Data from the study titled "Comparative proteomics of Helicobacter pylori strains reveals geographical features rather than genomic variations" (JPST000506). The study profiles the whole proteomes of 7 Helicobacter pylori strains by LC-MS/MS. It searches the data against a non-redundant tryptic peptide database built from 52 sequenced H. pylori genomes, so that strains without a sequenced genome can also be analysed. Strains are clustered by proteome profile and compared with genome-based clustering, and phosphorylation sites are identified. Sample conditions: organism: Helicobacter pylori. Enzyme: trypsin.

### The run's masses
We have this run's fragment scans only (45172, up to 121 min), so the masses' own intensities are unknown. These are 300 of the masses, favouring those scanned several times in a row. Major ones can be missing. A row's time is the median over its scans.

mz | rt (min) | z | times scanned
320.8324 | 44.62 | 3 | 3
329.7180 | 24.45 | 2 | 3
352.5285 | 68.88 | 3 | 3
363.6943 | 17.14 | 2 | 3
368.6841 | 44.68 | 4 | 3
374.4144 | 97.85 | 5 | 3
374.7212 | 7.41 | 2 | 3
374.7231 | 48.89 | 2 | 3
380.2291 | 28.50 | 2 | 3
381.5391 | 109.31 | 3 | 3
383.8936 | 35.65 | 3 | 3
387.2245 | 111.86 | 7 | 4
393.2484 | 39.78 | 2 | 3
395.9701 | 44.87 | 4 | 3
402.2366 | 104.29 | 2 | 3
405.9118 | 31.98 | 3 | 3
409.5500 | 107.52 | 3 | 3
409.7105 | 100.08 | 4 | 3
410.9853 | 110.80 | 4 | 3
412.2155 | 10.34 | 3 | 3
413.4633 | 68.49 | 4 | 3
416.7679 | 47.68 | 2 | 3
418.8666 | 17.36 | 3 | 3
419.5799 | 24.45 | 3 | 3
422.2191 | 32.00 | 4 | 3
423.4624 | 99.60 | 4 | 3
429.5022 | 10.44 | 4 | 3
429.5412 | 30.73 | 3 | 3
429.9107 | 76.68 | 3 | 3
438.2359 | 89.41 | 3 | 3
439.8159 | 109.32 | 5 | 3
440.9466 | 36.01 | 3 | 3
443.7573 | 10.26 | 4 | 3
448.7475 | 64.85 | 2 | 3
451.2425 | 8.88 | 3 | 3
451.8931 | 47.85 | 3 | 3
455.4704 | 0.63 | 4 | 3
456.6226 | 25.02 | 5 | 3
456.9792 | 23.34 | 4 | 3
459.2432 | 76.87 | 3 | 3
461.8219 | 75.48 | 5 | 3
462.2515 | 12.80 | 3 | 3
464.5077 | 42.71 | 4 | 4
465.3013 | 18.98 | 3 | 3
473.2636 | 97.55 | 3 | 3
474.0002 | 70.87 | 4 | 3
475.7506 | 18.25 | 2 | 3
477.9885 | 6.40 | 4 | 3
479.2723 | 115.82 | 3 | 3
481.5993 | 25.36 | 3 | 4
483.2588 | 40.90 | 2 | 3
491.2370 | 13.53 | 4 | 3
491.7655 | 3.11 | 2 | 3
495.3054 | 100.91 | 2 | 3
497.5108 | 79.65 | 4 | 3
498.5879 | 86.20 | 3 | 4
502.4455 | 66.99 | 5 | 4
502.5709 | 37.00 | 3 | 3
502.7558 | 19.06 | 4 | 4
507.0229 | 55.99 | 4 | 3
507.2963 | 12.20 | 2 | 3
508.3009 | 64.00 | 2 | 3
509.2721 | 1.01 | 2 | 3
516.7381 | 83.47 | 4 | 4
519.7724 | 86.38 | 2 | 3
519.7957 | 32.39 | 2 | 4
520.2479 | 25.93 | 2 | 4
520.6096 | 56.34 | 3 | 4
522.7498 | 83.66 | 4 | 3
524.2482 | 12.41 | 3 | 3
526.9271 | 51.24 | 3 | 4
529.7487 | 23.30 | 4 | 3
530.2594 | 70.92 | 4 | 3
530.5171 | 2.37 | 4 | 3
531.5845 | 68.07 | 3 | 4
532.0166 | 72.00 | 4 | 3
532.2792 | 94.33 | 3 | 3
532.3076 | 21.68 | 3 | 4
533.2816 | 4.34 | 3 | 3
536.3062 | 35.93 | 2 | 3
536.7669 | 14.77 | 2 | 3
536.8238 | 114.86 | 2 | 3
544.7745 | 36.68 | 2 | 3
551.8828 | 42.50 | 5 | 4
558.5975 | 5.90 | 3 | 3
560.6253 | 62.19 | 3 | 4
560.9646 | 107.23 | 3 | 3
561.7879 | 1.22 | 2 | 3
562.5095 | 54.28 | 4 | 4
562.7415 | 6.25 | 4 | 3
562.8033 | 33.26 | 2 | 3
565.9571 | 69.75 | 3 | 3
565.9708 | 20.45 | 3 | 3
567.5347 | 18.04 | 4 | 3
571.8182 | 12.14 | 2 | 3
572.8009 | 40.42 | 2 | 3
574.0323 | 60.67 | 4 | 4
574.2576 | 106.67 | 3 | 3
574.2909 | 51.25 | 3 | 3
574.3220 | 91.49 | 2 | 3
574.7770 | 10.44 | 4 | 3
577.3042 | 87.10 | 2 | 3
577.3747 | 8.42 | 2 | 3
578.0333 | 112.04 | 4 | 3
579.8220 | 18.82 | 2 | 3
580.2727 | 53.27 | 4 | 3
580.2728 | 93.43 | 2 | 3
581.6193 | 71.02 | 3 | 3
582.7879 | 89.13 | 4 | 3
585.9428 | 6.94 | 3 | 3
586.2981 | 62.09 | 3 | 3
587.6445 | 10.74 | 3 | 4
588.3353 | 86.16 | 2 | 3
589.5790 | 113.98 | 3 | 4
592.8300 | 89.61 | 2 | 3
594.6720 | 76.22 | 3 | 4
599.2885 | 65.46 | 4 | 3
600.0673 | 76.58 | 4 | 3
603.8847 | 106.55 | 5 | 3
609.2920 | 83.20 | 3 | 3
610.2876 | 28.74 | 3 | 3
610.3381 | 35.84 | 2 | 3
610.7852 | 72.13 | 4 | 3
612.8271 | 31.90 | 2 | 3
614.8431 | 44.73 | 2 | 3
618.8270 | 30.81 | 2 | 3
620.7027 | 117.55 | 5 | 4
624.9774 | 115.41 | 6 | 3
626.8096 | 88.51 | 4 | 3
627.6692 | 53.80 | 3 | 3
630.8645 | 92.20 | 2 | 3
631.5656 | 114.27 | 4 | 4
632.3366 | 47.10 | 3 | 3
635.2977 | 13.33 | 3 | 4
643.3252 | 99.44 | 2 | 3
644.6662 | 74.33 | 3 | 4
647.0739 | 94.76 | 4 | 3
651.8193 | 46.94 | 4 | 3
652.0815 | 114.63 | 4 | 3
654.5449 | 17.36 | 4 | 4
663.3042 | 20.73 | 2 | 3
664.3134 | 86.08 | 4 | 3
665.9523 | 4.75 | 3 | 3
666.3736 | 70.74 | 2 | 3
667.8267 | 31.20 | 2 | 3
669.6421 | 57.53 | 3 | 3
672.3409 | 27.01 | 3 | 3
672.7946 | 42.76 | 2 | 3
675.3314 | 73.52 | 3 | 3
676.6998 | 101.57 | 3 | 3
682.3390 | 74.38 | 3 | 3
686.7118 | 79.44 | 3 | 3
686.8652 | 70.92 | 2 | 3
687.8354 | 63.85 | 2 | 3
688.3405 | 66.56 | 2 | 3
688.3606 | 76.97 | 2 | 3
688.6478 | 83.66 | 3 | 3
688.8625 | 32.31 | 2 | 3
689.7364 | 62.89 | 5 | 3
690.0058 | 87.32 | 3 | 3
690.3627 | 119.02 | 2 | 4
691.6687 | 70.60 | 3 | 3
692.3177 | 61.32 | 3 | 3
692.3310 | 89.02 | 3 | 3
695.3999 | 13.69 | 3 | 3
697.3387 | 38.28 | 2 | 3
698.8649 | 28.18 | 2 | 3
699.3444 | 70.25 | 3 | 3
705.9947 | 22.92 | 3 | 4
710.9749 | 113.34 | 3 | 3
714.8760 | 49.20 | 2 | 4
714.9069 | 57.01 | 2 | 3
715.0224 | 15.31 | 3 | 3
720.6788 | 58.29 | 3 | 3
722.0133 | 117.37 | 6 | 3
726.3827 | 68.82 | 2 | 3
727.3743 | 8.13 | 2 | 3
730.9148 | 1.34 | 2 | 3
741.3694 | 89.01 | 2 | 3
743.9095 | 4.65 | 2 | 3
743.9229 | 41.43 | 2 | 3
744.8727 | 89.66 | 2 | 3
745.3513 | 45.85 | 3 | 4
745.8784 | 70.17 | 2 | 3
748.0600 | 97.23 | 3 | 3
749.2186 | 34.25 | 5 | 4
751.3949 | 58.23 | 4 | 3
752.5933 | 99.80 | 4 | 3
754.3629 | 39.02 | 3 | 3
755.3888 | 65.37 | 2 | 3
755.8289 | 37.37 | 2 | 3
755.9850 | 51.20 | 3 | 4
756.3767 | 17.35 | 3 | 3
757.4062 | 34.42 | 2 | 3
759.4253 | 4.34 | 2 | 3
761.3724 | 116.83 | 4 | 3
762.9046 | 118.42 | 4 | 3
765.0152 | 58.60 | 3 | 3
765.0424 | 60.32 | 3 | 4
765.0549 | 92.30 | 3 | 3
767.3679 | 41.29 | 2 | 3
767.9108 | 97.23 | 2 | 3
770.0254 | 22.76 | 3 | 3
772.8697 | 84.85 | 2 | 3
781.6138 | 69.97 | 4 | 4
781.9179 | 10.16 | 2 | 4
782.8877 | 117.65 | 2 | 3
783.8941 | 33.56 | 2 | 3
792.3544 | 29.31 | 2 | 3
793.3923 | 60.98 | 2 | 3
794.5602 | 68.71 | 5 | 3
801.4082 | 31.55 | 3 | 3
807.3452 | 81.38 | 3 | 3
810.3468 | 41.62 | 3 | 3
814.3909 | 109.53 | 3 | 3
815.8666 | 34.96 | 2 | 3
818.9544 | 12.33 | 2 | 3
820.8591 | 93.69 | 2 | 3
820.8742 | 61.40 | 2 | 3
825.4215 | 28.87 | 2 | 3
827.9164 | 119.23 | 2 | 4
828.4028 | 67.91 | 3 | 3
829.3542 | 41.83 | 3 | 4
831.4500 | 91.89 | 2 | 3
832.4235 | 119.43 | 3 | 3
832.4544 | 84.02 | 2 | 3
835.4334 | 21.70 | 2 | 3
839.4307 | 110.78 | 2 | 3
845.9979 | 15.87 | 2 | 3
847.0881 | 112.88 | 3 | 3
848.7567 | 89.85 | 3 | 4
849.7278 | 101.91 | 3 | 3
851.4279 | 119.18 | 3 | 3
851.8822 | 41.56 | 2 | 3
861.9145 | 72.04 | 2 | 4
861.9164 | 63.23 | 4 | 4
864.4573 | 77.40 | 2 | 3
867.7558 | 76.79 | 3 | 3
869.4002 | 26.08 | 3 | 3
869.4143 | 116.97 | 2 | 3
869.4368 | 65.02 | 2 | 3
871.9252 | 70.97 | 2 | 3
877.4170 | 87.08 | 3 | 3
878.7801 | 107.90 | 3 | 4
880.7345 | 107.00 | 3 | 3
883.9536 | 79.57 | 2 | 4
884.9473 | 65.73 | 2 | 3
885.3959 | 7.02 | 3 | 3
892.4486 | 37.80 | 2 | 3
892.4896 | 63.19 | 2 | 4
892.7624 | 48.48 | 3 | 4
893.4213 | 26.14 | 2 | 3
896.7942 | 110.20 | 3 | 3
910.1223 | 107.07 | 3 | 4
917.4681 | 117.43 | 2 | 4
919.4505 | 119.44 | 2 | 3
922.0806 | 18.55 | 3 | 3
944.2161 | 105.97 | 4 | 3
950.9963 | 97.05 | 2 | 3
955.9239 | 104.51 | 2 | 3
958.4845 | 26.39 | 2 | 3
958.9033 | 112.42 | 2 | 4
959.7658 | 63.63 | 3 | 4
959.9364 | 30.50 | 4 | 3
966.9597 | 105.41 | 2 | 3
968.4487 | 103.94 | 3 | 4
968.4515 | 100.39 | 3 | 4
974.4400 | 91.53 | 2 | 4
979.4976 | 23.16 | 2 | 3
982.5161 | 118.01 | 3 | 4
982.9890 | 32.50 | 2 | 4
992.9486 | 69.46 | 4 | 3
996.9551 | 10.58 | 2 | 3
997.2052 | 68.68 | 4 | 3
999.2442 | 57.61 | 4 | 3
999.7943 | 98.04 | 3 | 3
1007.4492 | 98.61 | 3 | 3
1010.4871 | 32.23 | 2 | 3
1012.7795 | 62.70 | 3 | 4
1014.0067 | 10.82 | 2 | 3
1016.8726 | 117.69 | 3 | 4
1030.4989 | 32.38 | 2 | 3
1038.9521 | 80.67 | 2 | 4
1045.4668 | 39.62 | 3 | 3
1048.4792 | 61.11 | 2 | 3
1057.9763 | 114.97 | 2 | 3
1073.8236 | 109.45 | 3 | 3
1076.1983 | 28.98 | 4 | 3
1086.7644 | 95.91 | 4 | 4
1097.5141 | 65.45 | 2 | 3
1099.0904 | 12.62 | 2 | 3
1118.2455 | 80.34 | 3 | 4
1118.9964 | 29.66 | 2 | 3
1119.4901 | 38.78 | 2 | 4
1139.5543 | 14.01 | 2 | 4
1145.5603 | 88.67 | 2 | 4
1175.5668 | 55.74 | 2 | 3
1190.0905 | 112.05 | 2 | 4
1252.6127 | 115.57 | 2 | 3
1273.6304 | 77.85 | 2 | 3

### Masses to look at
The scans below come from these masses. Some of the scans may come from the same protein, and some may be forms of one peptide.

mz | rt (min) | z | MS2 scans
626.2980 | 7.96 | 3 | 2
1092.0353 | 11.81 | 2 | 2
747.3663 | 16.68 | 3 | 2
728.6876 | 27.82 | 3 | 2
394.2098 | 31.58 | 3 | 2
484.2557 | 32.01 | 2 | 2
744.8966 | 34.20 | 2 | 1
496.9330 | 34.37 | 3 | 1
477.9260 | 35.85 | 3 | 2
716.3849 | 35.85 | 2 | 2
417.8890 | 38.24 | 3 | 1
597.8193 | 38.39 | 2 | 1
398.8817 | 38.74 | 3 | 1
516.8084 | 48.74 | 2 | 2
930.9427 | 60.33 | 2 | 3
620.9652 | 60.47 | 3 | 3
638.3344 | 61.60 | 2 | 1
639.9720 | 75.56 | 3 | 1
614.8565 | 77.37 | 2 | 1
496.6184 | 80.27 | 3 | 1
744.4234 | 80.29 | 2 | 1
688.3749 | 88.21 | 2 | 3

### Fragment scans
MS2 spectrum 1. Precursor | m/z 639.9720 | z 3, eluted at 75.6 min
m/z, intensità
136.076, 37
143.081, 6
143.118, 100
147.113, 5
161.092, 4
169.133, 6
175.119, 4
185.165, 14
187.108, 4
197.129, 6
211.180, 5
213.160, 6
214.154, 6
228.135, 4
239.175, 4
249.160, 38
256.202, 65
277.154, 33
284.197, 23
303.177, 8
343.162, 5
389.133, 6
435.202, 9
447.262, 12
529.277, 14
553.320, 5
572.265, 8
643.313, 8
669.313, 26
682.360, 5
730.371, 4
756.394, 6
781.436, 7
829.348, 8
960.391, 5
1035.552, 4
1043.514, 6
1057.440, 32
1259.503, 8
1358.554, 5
Labelled peaks: 136.076 immonium Y, 143.118 a1, 147.113 y1, 185.165 int. IV-CO, 187.108 int. VS, 213.160 int. IV, 249.160 int. LY-CO, 256.202 a2, 277.154 int. LY, 284.197 b2, 389.133 int. PMC(+57.02), 435.202 y3, 447.262 b3, 572.265 y4, 669.313 y5, 829.348 y6, 960.391 y7, 1057.440 y8, 1259.503 y10, 1358.554 y11
Call: (+57.02)-ILYIVSDPMC(+57.02)PHC(+57.02)QK
Reliability: favoured, 70%
Protein: Disulfide isomerase (BB468_05065, A0AB36S394), if the peptide is right

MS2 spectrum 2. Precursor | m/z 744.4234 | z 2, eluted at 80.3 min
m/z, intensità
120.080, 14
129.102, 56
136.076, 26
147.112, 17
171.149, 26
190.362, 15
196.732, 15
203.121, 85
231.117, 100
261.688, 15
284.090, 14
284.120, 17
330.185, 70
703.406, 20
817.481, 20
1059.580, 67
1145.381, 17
Labelled peaks: 129.102 y1-H2O, 147.112 y1, 203.121 a2, 231.117 b2, 330.185 b3, 703.406 y7, 1059.580 y10
Call: MVVVGWLGVNSAKK
Reliability: probable, 90%
Protein: Disulfide isomerase (BB468_05065, A0AB36S394)

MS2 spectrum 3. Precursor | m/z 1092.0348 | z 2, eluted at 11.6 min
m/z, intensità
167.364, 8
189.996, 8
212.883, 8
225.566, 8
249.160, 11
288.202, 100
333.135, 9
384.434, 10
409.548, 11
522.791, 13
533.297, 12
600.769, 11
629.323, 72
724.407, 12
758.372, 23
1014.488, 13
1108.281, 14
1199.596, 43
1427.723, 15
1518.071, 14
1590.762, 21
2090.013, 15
Labelled peaks: 249.160 a2, 288.202 y2, 629.323 y5, 758.372 y6, 1199.596 y10, 1427.723 y12, 1590.762 y13
Call: IYSTQYDINAQKEPEDLR
Reliability: probable, 90%
Protein: Disulfide isomerase (BB468_05065, A0AB36S394)

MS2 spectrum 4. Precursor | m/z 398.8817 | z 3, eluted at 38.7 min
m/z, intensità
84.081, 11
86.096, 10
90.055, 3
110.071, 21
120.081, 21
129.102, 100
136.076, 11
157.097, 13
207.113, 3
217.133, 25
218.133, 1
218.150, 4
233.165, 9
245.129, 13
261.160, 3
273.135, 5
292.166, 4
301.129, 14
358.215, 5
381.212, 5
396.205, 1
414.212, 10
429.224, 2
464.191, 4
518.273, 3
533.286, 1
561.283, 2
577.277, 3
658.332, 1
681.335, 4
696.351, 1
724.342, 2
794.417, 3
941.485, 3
Labelled peaks: 84.081 immonium K-NH3, 86.096 immonium L/I, 90.055 y1, 110.071 immonium H, 120.081 immonium F, 129.102 a2, 136.076 immonium Y, 157.097 b2, 217.133 int. PF-CO, 218.150 y2, 233.165 int. FL-CO, 245.129 int. PF, 261.160 int. FL, 273.135 int. YH-CO, 292.166 int. YK, 301.129 int. YH, 358.215 int. PFL, 381.212 y3, 414.212 int. LYH, 429.224 int. HYK, 464.191 int. YHY, 518.273 y4, 561.283 int. FLYH, 577.277 int. LYHY, 658.332 int. PFLYH, 681.335 y5, 794.417 y6, 941.485 y7
Call: GVPFLYHYKA
Reliability: secure, 99%
Protein: Disulfide isomerase (BB468_05065, A0AB36S394)

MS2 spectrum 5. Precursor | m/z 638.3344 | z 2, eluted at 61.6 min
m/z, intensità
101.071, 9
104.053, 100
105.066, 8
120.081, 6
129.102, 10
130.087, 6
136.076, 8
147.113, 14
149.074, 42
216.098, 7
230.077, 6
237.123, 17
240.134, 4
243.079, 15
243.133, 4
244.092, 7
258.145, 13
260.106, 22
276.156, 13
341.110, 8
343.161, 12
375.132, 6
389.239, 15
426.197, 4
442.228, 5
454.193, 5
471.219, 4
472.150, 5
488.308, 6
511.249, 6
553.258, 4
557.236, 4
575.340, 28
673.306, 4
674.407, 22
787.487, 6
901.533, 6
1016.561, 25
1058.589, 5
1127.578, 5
Labelled peaks: 101.071 immonium Q, 104.053 immonium M, 129.102 y1-H2O, 130.087 y1-NH3, 147.113 y1, 216.098 int. QD-CO, 230.077 int. DN, 243.079 b2-NH3, 243.133 int. IE, 244.092 int. QD, 258.145 y2-H2O, 260.106 b2, 276.156 y2, 343.161 int. DNL, 375.132 b3, 389.239 y3, 442.228 int. DNLV, 471.219 int. QDNL, 472.150 b4-NH3, 488.308 y4, 575.340 y5, 674.407 y6, 787.487 y7, 901.533 y8, 1016.561 y9
Call: MQDNLVSVIEK
Reliability: secure, 99%
Protein: Disulfide isomerase (BB468_05065, A0AB36S394)

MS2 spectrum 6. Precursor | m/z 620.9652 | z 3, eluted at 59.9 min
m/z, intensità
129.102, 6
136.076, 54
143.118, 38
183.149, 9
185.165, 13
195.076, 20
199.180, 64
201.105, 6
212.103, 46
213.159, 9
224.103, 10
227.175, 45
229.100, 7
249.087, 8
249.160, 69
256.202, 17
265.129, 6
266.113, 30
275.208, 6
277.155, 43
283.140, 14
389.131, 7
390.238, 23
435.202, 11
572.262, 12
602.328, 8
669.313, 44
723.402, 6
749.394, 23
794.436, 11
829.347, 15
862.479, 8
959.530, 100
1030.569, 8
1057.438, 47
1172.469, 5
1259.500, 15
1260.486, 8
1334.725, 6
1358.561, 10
Labelled peaks: 129.102 y1-H2O, 136.076 immonium Y, 199.180 a2, 227.175 b2, 389.131 int. PMC(+57.02), 390.238 b3, 435.202 y3, 572.262 y4, 669.313 y5, 829.347 y6, 1057.438 y8, 1172.469 y9, 1259.500 y10, 1358.561 y11
Call: ILYIVSDPMC(+57.02)PHC(+57.02)QK
Reliability: secure, 99%
Protein: Disulfide isomerase (BB468_05065, A0AB36S394)

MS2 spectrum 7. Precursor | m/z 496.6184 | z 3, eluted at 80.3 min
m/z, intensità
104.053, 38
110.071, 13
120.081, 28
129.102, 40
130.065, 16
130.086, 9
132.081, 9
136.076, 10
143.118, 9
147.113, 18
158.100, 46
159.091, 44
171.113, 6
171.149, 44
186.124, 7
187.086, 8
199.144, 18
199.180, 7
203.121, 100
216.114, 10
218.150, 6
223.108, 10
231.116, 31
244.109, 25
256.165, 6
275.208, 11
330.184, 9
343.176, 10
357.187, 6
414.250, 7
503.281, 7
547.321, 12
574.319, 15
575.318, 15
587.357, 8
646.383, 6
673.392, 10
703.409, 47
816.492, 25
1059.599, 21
Same neutral mass as scan 2, at another charge and at about the same time. Recurring here: scan 2's b2, b3, y1, y7 and y10.
Labelled peaks: 104.053 immonium M, 129.102 y1-H2O, 130.086 y1-NH3, 143.118 int. LG-CO, 147.113 y1, 159.091 immonium W, 171.113 int. LG, 171.149 int. VV-CO, 199.144 int. VV, 203.121 a2, 216.114 int. GW-CO, 231.116 b2, 244.109 int. GW, 256.165 int. VVG, 275.208 y2, 330.184 b3, 343.176 int. VGW, 547.321 y5, 646.383 y6, 703.409 y7, 816.492 y8, 1059.599 y10
Call: MVVVGWLGVNSAKK
Reliability: secure, 99%
Protein: Disulfide isomerase (BB468_05065, A0AB36S394)

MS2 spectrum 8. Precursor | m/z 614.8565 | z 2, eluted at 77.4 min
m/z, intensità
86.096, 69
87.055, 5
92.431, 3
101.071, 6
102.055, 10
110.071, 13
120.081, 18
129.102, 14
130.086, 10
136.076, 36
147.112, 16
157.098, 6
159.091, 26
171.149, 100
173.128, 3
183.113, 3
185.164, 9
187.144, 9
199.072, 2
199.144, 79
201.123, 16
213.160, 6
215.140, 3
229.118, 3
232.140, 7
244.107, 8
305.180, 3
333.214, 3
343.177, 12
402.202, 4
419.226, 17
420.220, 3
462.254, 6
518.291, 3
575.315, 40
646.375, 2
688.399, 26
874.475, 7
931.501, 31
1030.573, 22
Labelled peaks: 86.096 immonium L/I, 87.055 immonium N, 129.102 y1-H2O, 130.086 y1-NH3, 147.112 y1, 157.098 int. VG, 159.091 immonium W, 171.149 a2, 199.144 b2, 201.123 y2-NH3, 244.107 int. GW, 305.180 y3, 343.177 int. VGW, 402.202 y4-NH3, 419.226 y4, 518.291 y5, 575.315 y6, 688.399 y7, 874.475 y8, 931.501 y9, 1030.573 y10
Call: VVVGWLGVNSAK
Reliability: secure, 99%
Protein: Disulfide isomerase (BB468_05065, A0AB36S394)

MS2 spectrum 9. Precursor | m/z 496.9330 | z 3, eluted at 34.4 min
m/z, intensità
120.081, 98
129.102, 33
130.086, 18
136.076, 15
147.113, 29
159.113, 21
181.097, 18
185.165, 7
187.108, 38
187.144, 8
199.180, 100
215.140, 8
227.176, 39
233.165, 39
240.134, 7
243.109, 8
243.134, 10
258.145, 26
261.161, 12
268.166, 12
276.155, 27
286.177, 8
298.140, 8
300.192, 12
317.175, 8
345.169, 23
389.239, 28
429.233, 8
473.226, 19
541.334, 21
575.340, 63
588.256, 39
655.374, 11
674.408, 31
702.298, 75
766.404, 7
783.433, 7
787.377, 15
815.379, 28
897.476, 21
Compared with scan 5, the neutral mass is about 213.12 Da heavier. The peaks in common include that scan's y1, y2, y3, y5 and y6. Shifted by that mass: that scan's b2 to 473.226 (b3 here), b3 to 588.256 (b4 here).
Labelled peaks: 129.102 y1-H2O, 130.086 y1-NH3, 147.113 y1, 159.113 int. VS-CO, 187.108 int. VS, 215.140 int. IE-CO, 243.134 int. IE, 258.145 y2-H2O, 268.166 int. VSV-H2O, 276.155 y2, 286.177 int. VSV, 300.192 int. LVS, 317.175 a2, 345.169 b2, 389.239 y3, 429.233 int. SVIE, 473.226 b3, 575.340 y5, 588.256 b4, 674.408 y6, 702.298 b5, 815.379 b6
Call: (+57.02)-RMQDNLVSVIEK
Reliability: favoured, 70%
Protein: Disulfide isomerase (BB468_05065, A0AB36S394), if the peptide is right

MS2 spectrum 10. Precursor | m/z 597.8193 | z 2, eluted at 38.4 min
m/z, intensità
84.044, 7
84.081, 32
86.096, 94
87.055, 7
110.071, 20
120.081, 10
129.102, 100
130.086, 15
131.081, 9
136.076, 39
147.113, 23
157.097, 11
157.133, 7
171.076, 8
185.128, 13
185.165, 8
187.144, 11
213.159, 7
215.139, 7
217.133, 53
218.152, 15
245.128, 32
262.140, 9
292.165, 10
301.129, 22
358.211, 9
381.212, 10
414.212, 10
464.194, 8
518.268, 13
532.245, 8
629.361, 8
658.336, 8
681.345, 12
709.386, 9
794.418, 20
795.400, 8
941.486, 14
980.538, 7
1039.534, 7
The same neutral mass as scan 4, in a different charge state and at about the same time. The peaks in common include scan 4's b2, y2, y3, y4, y5, y6 and y7.
Labelled peaks: 84.081 immonium K-NH3, 86.096 immonium L/I, 110.071 immonium H, 120.081 immonium F, 129.102 a2, 136.076 immonium Y, 157.097 b2, 217.133 int. PF-CO, 218.152 y2, 245.128 int. PF, 292.165 int. YK, 301.129 int. YH, 358.211 int. PFL, 381.212 y3, 414.212 int. LYH, 464.194 int. YHY, 518.268 y4, 658.336 int. PFLYH, 681.345 y5, 794.418 y6, 941.486 y7
Call: GVPFLYHYKA
Reliability: secure, 99%
Protein: Disulfide isomerase (BB468_05065, A0AB36S394)

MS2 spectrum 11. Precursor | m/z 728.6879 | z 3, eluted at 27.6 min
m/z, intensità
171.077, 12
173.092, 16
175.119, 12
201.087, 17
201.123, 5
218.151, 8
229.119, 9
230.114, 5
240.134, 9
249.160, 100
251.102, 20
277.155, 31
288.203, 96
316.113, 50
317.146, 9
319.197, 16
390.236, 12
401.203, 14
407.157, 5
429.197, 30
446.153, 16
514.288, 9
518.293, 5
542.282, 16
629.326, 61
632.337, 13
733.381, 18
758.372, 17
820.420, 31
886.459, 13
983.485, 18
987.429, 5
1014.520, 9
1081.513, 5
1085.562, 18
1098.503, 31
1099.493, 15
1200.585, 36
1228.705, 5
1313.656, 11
Relative to scan 3, the neutral mass is about 0.99 Da heavier. Shared peaks include scan 3's y2, y5 and y6. Shifted by that mass: scan 3's y10 to 1200.585.
Labelled peaks: 175.119 y1, 201.123 int. DI-CO, 229.119 int. DI, 230.114 int. TQ, 249.160 a2, 251.102 int. YS, 277.155 b2, 288.203 y2, 317.146 int. STQ, 407.157 int. QYD, 629.326 y5, 758.372 y6, 886.459 y7, 1014.520 y8, 1085.562 y9, 1099.493 b9, 1200.585 y10, 1313.656 y11
Call: IYSTQYDIN(+0.98)AQKEPEDLR
Reliability: secure, 98%
Protein: Disulfide isomerase (BB468_05065, A0AB36S394)

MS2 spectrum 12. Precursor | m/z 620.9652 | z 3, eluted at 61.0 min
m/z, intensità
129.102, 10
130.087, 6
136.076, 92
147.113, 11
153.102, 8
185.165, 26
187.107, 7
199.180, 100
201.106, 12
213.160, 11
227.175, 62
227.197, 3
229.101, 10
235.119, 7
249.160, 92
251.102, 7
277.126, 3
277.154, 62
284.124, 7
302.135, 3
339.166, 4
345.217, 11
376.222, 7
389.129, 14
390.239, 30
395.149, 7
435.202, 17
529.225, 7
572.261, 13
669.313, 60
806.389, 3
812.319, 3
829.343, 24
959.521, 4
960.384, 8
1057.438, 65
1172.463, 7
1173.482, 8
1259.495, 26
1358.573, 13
The same precursor as scan 6. Recurring here: scan 6's y3, y4, y5, y6, y8, y9, y10 and y11.
Labelled peaks: 129.102 y1-H2O, 130.087 y1-NH3, 136.076 immonium Y, 147.113 y1, 185.165 int. IV-CO, 187.107 int. VS, 199.180 a2, 201.106 int. PM-CO, 213.160 int. IV, 227.175 b2, 229.101 int. PM, 235.119 int. PH, 249.160 int. LY-CO, 277.154 int. LY, 284.124 int. VSD-H2O, 302.135 int. VSD, 376.222 int. YIV, 389.129 int. PMC(+57.02), 390.239 b3, 395.149 int. C(+57.02)PH, 435.202 y3, 529.225 y8^2, 572.261 y4, 669.313 y5, 812.319 y6-NH3, 829.343 y6, 960.384 y7, 1057.438 y8, 1172.463 y9, 1259.495 y10, 1358.573 y11
Call: ILYIVSDPMC(+57.02)PHC(+57.02)QK
Reliability: secure, 99%
Protein: Disulfide isomerase (BB468_05065, A0AB36S394)

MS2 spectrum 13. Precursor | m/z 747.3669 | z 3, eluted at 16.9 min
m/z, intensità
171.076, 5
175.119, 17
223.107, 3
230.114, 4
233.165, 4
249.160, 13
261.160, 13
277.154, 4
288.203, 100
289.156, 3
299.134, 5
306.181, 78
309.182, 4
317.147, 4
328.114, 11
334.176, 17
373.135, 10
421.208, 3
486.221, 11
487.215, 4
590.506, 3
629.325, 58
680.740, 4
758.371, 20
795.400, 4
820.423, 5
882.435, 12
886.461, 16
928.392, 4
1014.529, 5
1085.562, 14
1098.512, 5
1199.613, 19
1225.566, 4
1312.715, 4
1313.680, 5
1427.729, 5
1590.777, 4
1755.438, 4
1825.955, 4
Relative to scan 3, the neutral mass is about 57.02 Da heavier. The peaks in common include scan 3's y2, y5, y6, y10, y12 and y13.
Labelled peaks: 175.119 y1, 230.114 int. TQ, 288.203 y2, 299.134 int. STQ-H2O, 306.181 a2, 317.147 int. STQ, 334.176 b2, 421.208 b3, 629.325 y5, 758.371 y6, 886.461 y7, 928.392 b7, 1014.529 y8, 1085.562 y9, 1199.613 y10, 1427.729 y12, 1590.777 y13
Call: (+57.02)-IYSTQYDINAQKEPEDLR
Reliability: favoured, 70%
Protein: Disulfide isomerase (BB468_05065, A0AB36S394), if the peptide is right

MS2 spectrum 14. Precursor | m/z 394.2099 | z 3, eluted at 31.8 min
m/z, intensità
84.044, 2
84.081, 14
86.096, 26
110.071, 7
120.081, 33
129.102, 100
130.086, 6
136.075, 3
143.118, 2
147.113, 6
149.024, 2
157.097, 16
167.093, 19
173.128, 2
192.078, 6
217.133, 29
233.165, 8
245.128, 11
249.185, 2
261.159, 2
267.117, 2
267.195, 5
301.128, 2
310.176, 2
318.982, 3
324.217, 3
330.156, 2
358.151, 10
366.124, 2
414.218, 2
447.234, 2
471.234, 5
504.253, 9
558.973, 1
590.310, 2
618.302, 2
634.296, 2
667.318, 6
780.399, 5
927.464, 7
Compared with scan 4, the neutral mass is about 14.02 Da lighter. Recurring here: scan 4's b2. Moved by the same mass: that scan's y4 to 504.253 (y3 here), y5 to 667.318 (y4 here), y6 to 780.399 (y5 here), y7 to 927.464 (y6 here).
Labelled peaks: 84.081 immonium K-NH3, 86.096 immonium L/I, 110.071 immonium H, 120.081 immonium F, 129.102 a2, 130.086 y1-NH3, 136.075 immonium Y, 147.113 y1, 157.097 b2, 217.133 int. PF-CO, 233.165 int. FL-CO, 245.128 int. PF, 261.159 int. FL, 310.176 y2, 330.156 int. YH(+57.02)-CO, 358.151 int. YH(+57.02), 471.234 int. LYH(+57.02), 504.253 y3, 618.302 int. FLYH(+57.02), 634.296 int. LYH(+57.02)Y, 667.318 y4, 780.399 y5, 927.464 y6
Call: GVPFLYH(+57.02)YK
Reliability: favoured, 75%
Protein: Disulfide isomerase (BB468_05065, A0AB36S394), if the peptide is right

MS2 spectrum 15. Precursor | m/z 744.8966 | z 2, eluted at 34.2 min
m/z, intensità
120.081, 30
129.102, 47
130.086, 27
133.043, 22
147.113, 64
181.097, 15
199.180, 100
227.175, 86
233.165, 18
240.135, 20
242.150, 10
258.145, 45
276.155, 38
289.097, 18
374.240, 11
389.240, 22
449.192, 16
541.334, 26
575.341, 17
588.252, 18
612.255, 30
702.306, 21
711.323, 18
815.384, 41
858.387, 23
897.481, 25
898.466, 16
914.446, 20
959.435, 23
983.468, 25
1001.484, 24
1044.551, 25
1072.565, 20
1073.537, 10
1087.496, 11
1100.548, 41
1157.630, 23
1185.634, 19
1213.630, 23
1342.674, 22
Labelled peaks: 129.102 y1-H2O, 130.086 y1-NH3, 147.113 y1, 258.145 y2-H2O, 276.155 y2, 389.240 y3, 575.341 y5, 588.252 b4, 702.306 b5, 815.384 b6, 914.446 b7, 983.468 b8-H2O, 1001.484 b8, 1100.548 b9, 1185.634 a10, 1213.630 b10, 1342.674 b11
Call: (+57.02)-RMQDNLVSVIEK
Reliability: outside chance, 30%
Lower-ranked matches: RMQD(+57.02)NLVSVIEK - outside chance, 20%; RM(+57.02)QDNLVSVIEK - outside chance, 20%
The fragments leave the site open.
Protein: Disulfide isomerase (BB468_05065, A0AB36S394), if the peptide is right

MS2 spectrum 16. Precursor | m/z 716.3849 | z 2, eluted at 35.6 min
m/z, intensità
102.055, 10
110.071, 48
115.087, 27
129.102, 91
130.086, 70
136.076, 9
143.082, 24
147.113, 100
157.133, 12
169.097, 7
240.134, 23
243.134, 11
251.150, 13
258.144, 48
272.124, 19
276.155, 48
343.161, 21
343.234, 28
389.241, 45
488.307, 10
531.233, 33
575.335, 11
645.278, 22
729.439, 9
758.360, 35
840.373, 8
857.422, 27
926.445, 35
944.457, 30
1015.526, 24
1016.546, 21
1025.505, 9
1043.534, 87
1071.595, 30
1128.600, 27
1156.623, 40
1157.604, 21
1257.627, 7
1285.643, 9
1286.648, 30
Relative to scan 5, the neutral mass is about 156.10 Da heavier. The peaks in common include that scan's y1, y2, y3, y4, y5 and y9. Moved by the same mass: that scan's b3 to 531.233 (b4 here).
Labelled peaks: 102.055 immonium E, 129.102 y1-H2O, 130.086 y1-NH3, 147.113 y1, 243.134 int. IE, 258.144 y2-H2O, 276.155 y2, 343.161 int. DNL, 389.241 y3, 488.307 y4, 531.233 b4, 575.335 y5, 645.278 b5, 758.360 b6, 857.422 b7, 926.445 b8-H2O, 944.457 b8, 1016.546 y9, 1025.505 b9-H2O, 1043.534 b9, 1156.623 b10, 1257.627 y11-H2O, 1285.643 b11
Call: RMQDNLVSVIEK
Reliability: secure, 99%
Protein: Disulfide isomerase (BB468_05065, A0AB36S394)

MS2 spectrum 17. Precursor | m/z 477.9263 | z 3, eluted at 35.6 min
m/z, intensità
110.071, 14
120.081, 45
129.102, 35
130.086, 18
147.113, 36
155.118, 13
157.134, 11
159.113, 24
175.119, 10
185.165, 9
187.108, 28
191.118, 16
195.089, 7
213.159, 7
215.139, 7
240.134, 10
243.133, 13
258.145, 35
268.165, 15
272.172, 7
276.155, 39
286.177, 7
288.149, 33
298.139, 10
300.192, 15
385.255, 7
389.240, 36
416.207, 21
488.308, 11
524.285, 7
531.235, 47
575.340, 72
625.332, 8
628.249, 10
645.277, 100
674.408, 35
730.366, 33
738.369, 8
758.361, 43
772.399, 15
Same neutral mass as scan 16, in a different charge state and at about the same time. Shared peaks include that scan's b4, b5, b6, y1, y2, y3, y4 and y5.
Labelled peaks: 129.102 y1-H2O, 130.086 y1-NH3, 147.113 y1, 159.113 int. VS-CO, 185.165 int. LV-CO, 187.108 int. VS, 213.159 int. LV, 215.139 int. IE-CO, 243.133 int. IE, 258.145 y2-H2O, 268.165 int. VSV-H2O, 276.155 y2, 286.177 int. VSV, 288.149 b2, 300.192 int. LVS, 389.240 y3, 416.207 b3, 488.308 y4, 531.235 b4, 575.340 y5, 628.249 b5-NH3, 645.277 b5, 674.408 y6, 730.366 a6, 758.361 b6
Call: RMQDNLVSVIEK
Reliability: secure, 99%
Protein: Disulfide isomerase (BB468_05065, A0AB36S394)

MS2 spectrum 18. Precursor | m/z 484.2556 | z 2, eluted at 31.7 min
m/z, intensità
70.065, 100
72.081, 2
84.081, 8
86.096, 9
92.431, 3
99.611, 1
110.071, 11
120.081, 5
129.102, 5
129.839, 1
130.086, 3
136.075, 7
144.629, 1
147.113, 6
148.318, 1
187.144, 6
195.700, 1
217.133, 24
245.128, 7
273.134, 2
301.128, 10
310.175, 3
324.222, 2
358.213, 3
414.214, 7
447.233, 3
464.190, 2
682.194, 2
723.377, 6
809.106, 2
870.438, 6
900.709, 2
Labelled peaks: 70.065 immonium P, 84.081 immonium K-NH3, 86.096 immonium L/I, 110.071 immonium H, 120.081 immonium F, 129.102 y1-H2O, 130.086 y1-NH3, 136.075 immonium Y, 147.113 y1, 217.133 a2, 245.128 b2, 273.134 int. YH-CO, 301.128 int. YH, 310.175 y2, 358.213 b3, 414.214 int. LYH, 447.233 y3, 464.190 int. YHY, 723.377 y5, 870.438 y6
Call: PFLYHYK
Reliability: secure, 99%
Protein: Disulfide isomerase (BB468_05065, A0AB36S394)

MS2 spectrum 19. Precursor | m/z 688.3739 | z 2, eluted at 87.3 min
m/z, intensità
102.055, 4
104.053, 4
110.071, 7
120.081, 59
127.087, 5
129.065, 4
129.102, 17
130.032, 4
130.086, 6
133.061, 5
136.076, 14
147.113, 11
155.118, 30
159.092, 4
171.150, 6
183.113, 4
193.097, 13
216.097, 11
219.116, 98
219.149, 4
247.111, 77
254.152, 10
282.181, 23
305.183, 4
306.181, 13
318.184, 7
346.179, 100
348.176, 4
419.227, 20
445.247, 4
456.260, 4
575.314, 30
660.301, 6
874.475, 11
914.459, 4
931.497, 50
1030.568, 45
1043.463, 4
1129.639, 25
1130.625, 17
Against scan 8, the neutral mass is about 147.03 Da heavier. Recurring here: scan 8's y1, y3, y4, y6, y8, y9 and y10. Moved by the same mass: that scan's b2 to 346.179 (b3 here).
Labelled peaks: 104.053 immonium M, 129.102 y1-H2O, 130.086 y1-NH3, 147.113 y1, 159.092 immonium W, 183.113 b2-CH4SO, 219.116 a2, 247.111 b2, 282.181 b3-CH4SO, 305.183 y3, 318.184 a3, 346.179 b3, 419.227 y4, 445.247 b4, 456.260 int. VGWL, 575.314 y6, 874.475 y8, 931.497 y9, 1030.568 y10, 1129.639 y11
Call: M(+15.99)VVVGWLGVNSAK
Reliability: secure, 99%
Protein: Disulfide isomerase (BB468_05065, A0AB36S394)

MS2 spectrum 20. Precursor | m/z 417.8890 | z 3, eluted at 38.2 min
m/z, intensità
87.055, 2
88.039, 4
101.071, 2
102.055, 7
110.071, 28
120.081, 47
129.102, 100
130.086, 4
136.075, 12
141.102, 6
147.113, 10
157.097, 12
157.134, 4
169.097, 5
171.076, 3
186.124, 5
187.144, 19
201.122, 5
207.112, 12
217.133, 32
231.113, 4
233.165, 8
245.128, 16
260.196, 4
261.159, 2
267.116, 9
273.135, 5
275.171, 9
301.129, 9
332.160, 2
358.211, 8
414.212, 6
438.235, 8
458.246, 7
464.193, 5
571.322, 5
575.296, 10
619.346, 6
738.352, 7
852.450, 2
Compared with scan 10, the neutral mass is about 57.02 Da heavier. Shared peaks include scan 10's b2. Moved by the same mass: that scan's y2 to 275.171, y3 to 438.235, y4 to 575.296, y5 to 738.352.
Labelled peaks: 110.071 immonium H, 120.081 immonium F, 129.102 a2, 136.075 immonium Y, 157.097 b2, 217.133 int. PF-CO, 233.165 int. FL-CO, 245.128 int. PF, 261.159 int. FL, 273.135 int. YH-CO, 275.171 y2, 301.129 int. YH, 358.211 int. PFL, 414.212 int. LYH, 438.235 y3, 464.193 int. YHY, 575.296 y4, 738.352 y5
Call: GVPFLYHYK(+57.02)A
Reliability: favoured, 70%
Protein: Disulfide isomerase (BB468_05065, A0AB36S394), if the peptide is right

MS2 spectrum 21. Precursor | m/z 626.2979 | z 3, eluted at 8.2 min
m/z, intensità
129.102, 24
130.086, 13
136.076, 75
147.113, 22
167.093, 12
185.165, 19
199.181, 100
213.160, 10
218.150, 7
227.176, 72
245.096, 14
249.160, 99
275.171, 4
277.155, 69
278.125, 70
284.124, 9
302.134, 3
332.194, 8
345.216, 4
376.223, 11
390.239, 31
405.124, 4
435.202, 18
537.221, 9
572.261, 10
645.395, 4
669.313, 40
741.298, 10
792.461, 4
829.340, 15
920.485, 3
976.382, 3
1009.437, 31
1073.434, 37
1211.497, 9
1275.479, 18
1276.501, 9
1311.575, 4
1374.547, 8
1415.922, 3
Against scan 6, this peptide measures about 16.00 Da heavier. Recurring here: that scan's b2, b3, y3, y4, y5 and y6. Moved by the same mass: scan 6's y8 to 1073.434.
Labelled peaks: 129.102 y1-H2O, 130.086 y1-NH3, 136.076 immonium Y, 147.113 y1, 185.165 int. IV-CO, 199.181 a2, 213.160 int. IV, 227.176 b2, 245.096 int. PM(+15.99), 249.160 int. LY-CO, 275.171 y2, 277.155 int. LY, 284.124 int. VSD-H2O, 302.134 int. VSD, 376.223 int. YIV, 390.239 b3, 405.124 int. PM(+15.99)C(+57.02), 435.202 y3, 537.221 y8^2, 572.261 y4, 669.313 y5, 829.340 y6, 976.382 y7, 1009.437 y8-CH4SO, 1073.434 y8, 1211.497 y10-CH4SO
Call: ILYIVSDPM(+15.99)C(+57.02)PHC(+57.02)QK
Reliability: secure, 99%
Protein: Disulfide isomerase (BB468_05065, A0AB36S394)

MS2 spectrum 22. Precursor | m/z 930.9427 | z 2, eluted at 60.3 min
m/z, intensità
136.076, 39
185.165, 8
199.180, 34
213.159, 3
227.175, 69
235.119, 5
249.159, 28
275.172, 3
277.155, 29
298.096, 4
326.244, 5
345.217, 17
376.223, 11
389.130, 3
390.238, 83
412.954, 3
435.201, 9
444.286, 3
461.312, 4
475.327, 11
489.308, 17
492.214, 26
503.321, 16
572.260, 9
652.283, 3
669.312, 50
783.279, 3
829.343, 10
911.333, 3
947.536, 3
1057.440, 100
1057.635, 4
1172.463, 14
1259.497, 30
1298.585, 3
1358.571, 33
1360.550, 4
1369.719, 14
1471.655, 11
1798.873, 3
Same neutral mass as scan 6, at another charge and at about the same time. Recurring here: scan 6's y3, y4, y5, y6, y8, y9, y10 and y11.
Labelled peaks: 136.076 immonium Y, 185.165 int. IV-CO, 199.180 a2, 213.159 int. IV, 227.175 b2, 235.119 int. PH, 249.159 int. LY-CO, 275.172 y2, 277.155 int. LY, 298.096 int. HC(+57.02), 376.223 int. YIV, 389.130 int. PMC(+57.02), 390.238 b3, 435.201 y3, 475.327 a4, 489.308 int. LYIV, 503.321 b4, 572.260 y4, 652.283 y5-NH3, 669.312 y5, 829.343 y6, 1057.440 y8, 1172.463 y9, 1259.497 y10, 1358.571 y11, 1471.655 y12
Call: ILYIVSDPMC(+57.02)PHC(+57.02)QK
Reliability: secure, 99%
Protein: Disulfide isomerase (BB468_05065, A0AB36S394)

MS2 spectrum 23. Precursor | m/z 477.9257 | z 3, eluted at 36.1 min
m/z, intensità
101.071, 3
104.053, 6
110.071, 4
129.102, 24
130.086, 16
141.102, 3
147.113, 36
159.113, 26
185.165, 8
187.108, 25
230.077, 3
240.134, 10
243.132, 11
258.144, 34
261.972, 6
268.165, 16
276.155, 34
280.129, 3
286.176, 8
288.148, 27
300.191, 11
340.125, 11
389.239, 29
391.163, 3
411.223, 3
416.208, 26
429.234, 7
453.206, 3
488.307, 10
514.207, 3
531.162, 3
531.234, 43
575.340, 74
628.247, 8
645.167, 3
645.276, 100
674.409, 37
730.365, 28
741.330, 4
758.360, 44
The same neutral mass as scan 16, in a different charge state. Shared peaks include scan 16's b4, b5, b6, y1, y2, y3, y4 and y5.
Labelled peaks: 101.071 immonium Q, 104.053 immonium M, 129.102 y1-H2O, 130.086 y1-NH3, 147.113 y1, 159.113 int. VS-CO, 187.108 int. VS, 230.077 int. DN, 243.132 int. IE, 258.144 y2-H2O, 268.165 int. VSV-H2O, 276.155 y2, 286.176 int. VSV, 288.148 b2, 300.191 int. LVS, 389.239 y3, 416.208 b3, 429.234 int. SVIE, 488.307 y4, 514.207 b4-NH3, 531.234 b4, 575.340 y5, 628.247 b5-NH3, 645.276 b5, 674.409 y6, 730.365 a6, 741.330 b6-NH3, 758.360 b6
Call: RMQDNLVSVIEK
Reliability: secure, 99%
Protein: Disulfide isomerase (BB468_05065, A0AB36S394)

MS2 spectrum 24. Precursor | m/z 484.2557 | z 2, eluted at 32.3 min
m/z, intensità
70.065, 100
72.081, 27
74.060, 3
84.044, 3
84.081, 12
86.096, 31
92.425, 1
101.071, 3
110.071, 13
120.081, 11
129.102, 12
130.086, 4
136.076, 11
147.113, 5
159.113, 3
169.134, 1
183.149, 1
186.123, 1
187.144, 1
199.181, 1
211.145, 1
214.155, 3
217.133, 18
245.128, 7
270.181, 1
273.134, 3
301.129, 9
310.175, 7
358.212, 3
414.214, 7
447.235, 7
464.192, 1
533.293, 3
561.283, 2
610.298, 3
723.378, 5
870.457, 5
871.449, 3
Same precursor as scan 18. Shared peaks include scan 18's b2, b3, y1, y2, y3, y5 and y6.
Labelled peaks: 70.065 immonium P, 84.081 immonium K-NH3, 86.096 immonium L/I, 110.071 immonium H, 120.081 immonium F, 129.102 y1-H2O, 130.086 y1-NH3, 136.076 immonium Y, 147.113 y1, 217.133 a2, 245.128 b2, 273.134 int. YH-CO, 301.129 int. YH, 310.175 y2, 358.212 b3, 414.214 int. LYH, 447.235 y3, 464.192 int. YHY, 561.283 int. FLYH, 610.298 y4, 723.378 y5, 870.457 y6
Call: PFLYHYK
Reliability: secure, 99%
Protein: Disulfide isomerase (BB468_05065, A0AB36S394)

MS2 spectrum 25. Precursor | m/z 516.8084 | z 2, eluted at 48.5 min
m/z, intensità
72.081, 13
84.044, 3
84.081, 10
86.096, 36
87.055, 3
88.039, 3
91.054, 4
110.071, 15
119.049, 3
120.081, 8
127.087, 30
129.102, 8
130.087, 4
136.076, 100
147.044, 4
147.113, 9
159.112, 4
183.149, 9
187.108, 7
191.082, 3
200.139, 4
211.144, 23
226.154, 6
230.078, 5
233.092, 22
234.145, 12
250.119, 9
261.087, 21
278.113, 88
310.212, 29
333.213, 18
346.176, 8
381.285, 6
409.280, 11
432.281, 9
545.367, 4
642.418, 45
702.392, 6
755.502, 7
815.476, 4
Labelled peaks: 72.081 immonium V, 84.081 immonium K-NH3, 86.096 immonium L/I, 87.055 immonium N, 129.102 y1-H2O, 130.087 y1-NH3, 136.076 immonium Y, 147.113 y1, 159.112 int. VS-CO, 183.149 int. IP-CO, 187.108 int. VS, 211.144 int. IP, 234.145 y2, 250.119 a2, 261.087 b2-NH3, 278.113 b2, 310.212 int. PLV, 333.213 y3, 409.280 int. PLVV, 432.281 y4, 545.367 y5, 642.418 y6, 755.502 y7
Call: YNIPLVVSK
Reliability: secure, 99%
Protein: Disulfide isomerase (BB468_05065, A0AB36S394)

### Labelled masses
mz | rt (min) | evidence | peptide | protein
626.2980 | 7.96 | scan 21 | ILYIVSDPM(+15.99)C(+57.02)PHC(+57.02)QK | Disulfide isomerase (A0AB36S394)
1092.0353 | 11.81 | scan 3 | IYSTQYDINAQKEPEDLR | Disulfide isomerase (A0AB36S394)
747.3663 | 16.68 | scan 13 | (+57.02)-IYSTQYDINAQKEPEDLR (uncertain) | Disulfide isomerase (A0AB36S394), if the peptide is right
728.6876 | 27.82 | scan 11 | IYSTQYDIN(+0.98)AQKEPEDLR | Disulfide isomerase (A0AB36S394)
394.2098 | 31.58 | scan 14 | GVPFLYH(+57.02)YK (uncertain) | Disulfide isomerase (A0AB36S394), if the peptide is right
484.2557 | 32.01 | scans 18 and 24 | PFLYHYK | Disulfide isomerase (A0AB36S394)
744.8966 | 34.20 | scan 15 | (+57.02)-RMQDNLVSVIEK (only a guess) | Disulfide isomerase (A0AB36S394), if the peptide is right
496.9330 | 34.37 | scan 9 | (+57.02)-RMQDNLVSVIEK (uncertain) | Disulfide isomerase (A0AB36S394), if the peptide is right
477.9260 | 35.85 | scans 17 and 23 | RMQDNLVSVIEK | Disulfide isomerase (A0AB36S394)
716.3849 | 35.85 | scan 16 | RMQDNLVSVIEK | Disulfide isomerase (A0AB36S394)
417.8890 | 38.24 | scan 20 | GVPFLYHYK(+57.02)A (uncertain) | Disulfide isomerase (A0AB36S394), if the peptide is right
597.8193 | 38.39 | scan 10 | GVPFLYHYKA | Disulfide isomerase (A0AB36S394)
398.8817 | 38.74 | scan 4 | GVPFLYHYKA | Disulfide isomerase (A0AB36S394)
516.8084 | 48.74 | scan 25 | YNIPLVVSK | Disulfide isomerase (A0AB36S394)
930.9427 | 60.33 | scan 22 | ILYIVSDPMC(+57.02)PHC(+57.02)QK | Disulfide isomerase (A0AB36S394)
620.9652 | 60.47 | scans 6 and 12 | ILYIVSDPMC(+57.02)PHC(+57.02)QK | Disulfide isomerase (A0AB36S394)
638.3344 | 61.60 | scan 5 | MQDNLVSVIEK | Disulfide isomerase (A0AB36S394)
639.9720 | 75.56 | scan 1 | (+57.02)-ILYIVSDPMC(+57.02)PHC(+57.02)QK (uncertain) | Disulfide isomerase (A0AB36S394), if the peptide is right
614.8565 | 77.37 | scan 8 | VVVGWLGVNSAK | Disulfide isomerase (A0AB36S394)
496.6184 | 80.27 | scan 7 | MVVVGWLGVNSAKK | Disulfide isomerase (A0AB36S394)
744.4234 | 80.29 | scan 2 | MVVVGWLGVNSAKK | Disulfide isomerase (A0AB36S394)
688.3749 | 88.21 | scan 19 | M(+15.99)VVVGWLGVNSAK | Disulfide isomerase (A0AB36S394)

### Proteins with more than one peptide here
- Scans 2, 3, 4, 5, 6, 7, 8, 10, 11, 12, 16, 17, 18, 19, 21, 22, 23, 24 and 25: 10 peptides of Disulfide isomerase (BB468_05065, A0AB36S394). These scans cover residues 30-41, 73-81, 150-164, 180-193, 221-238 and 256-265 of its 265 residues. Scans 1, 9, 13, 14, 15 and 20 may belong here too.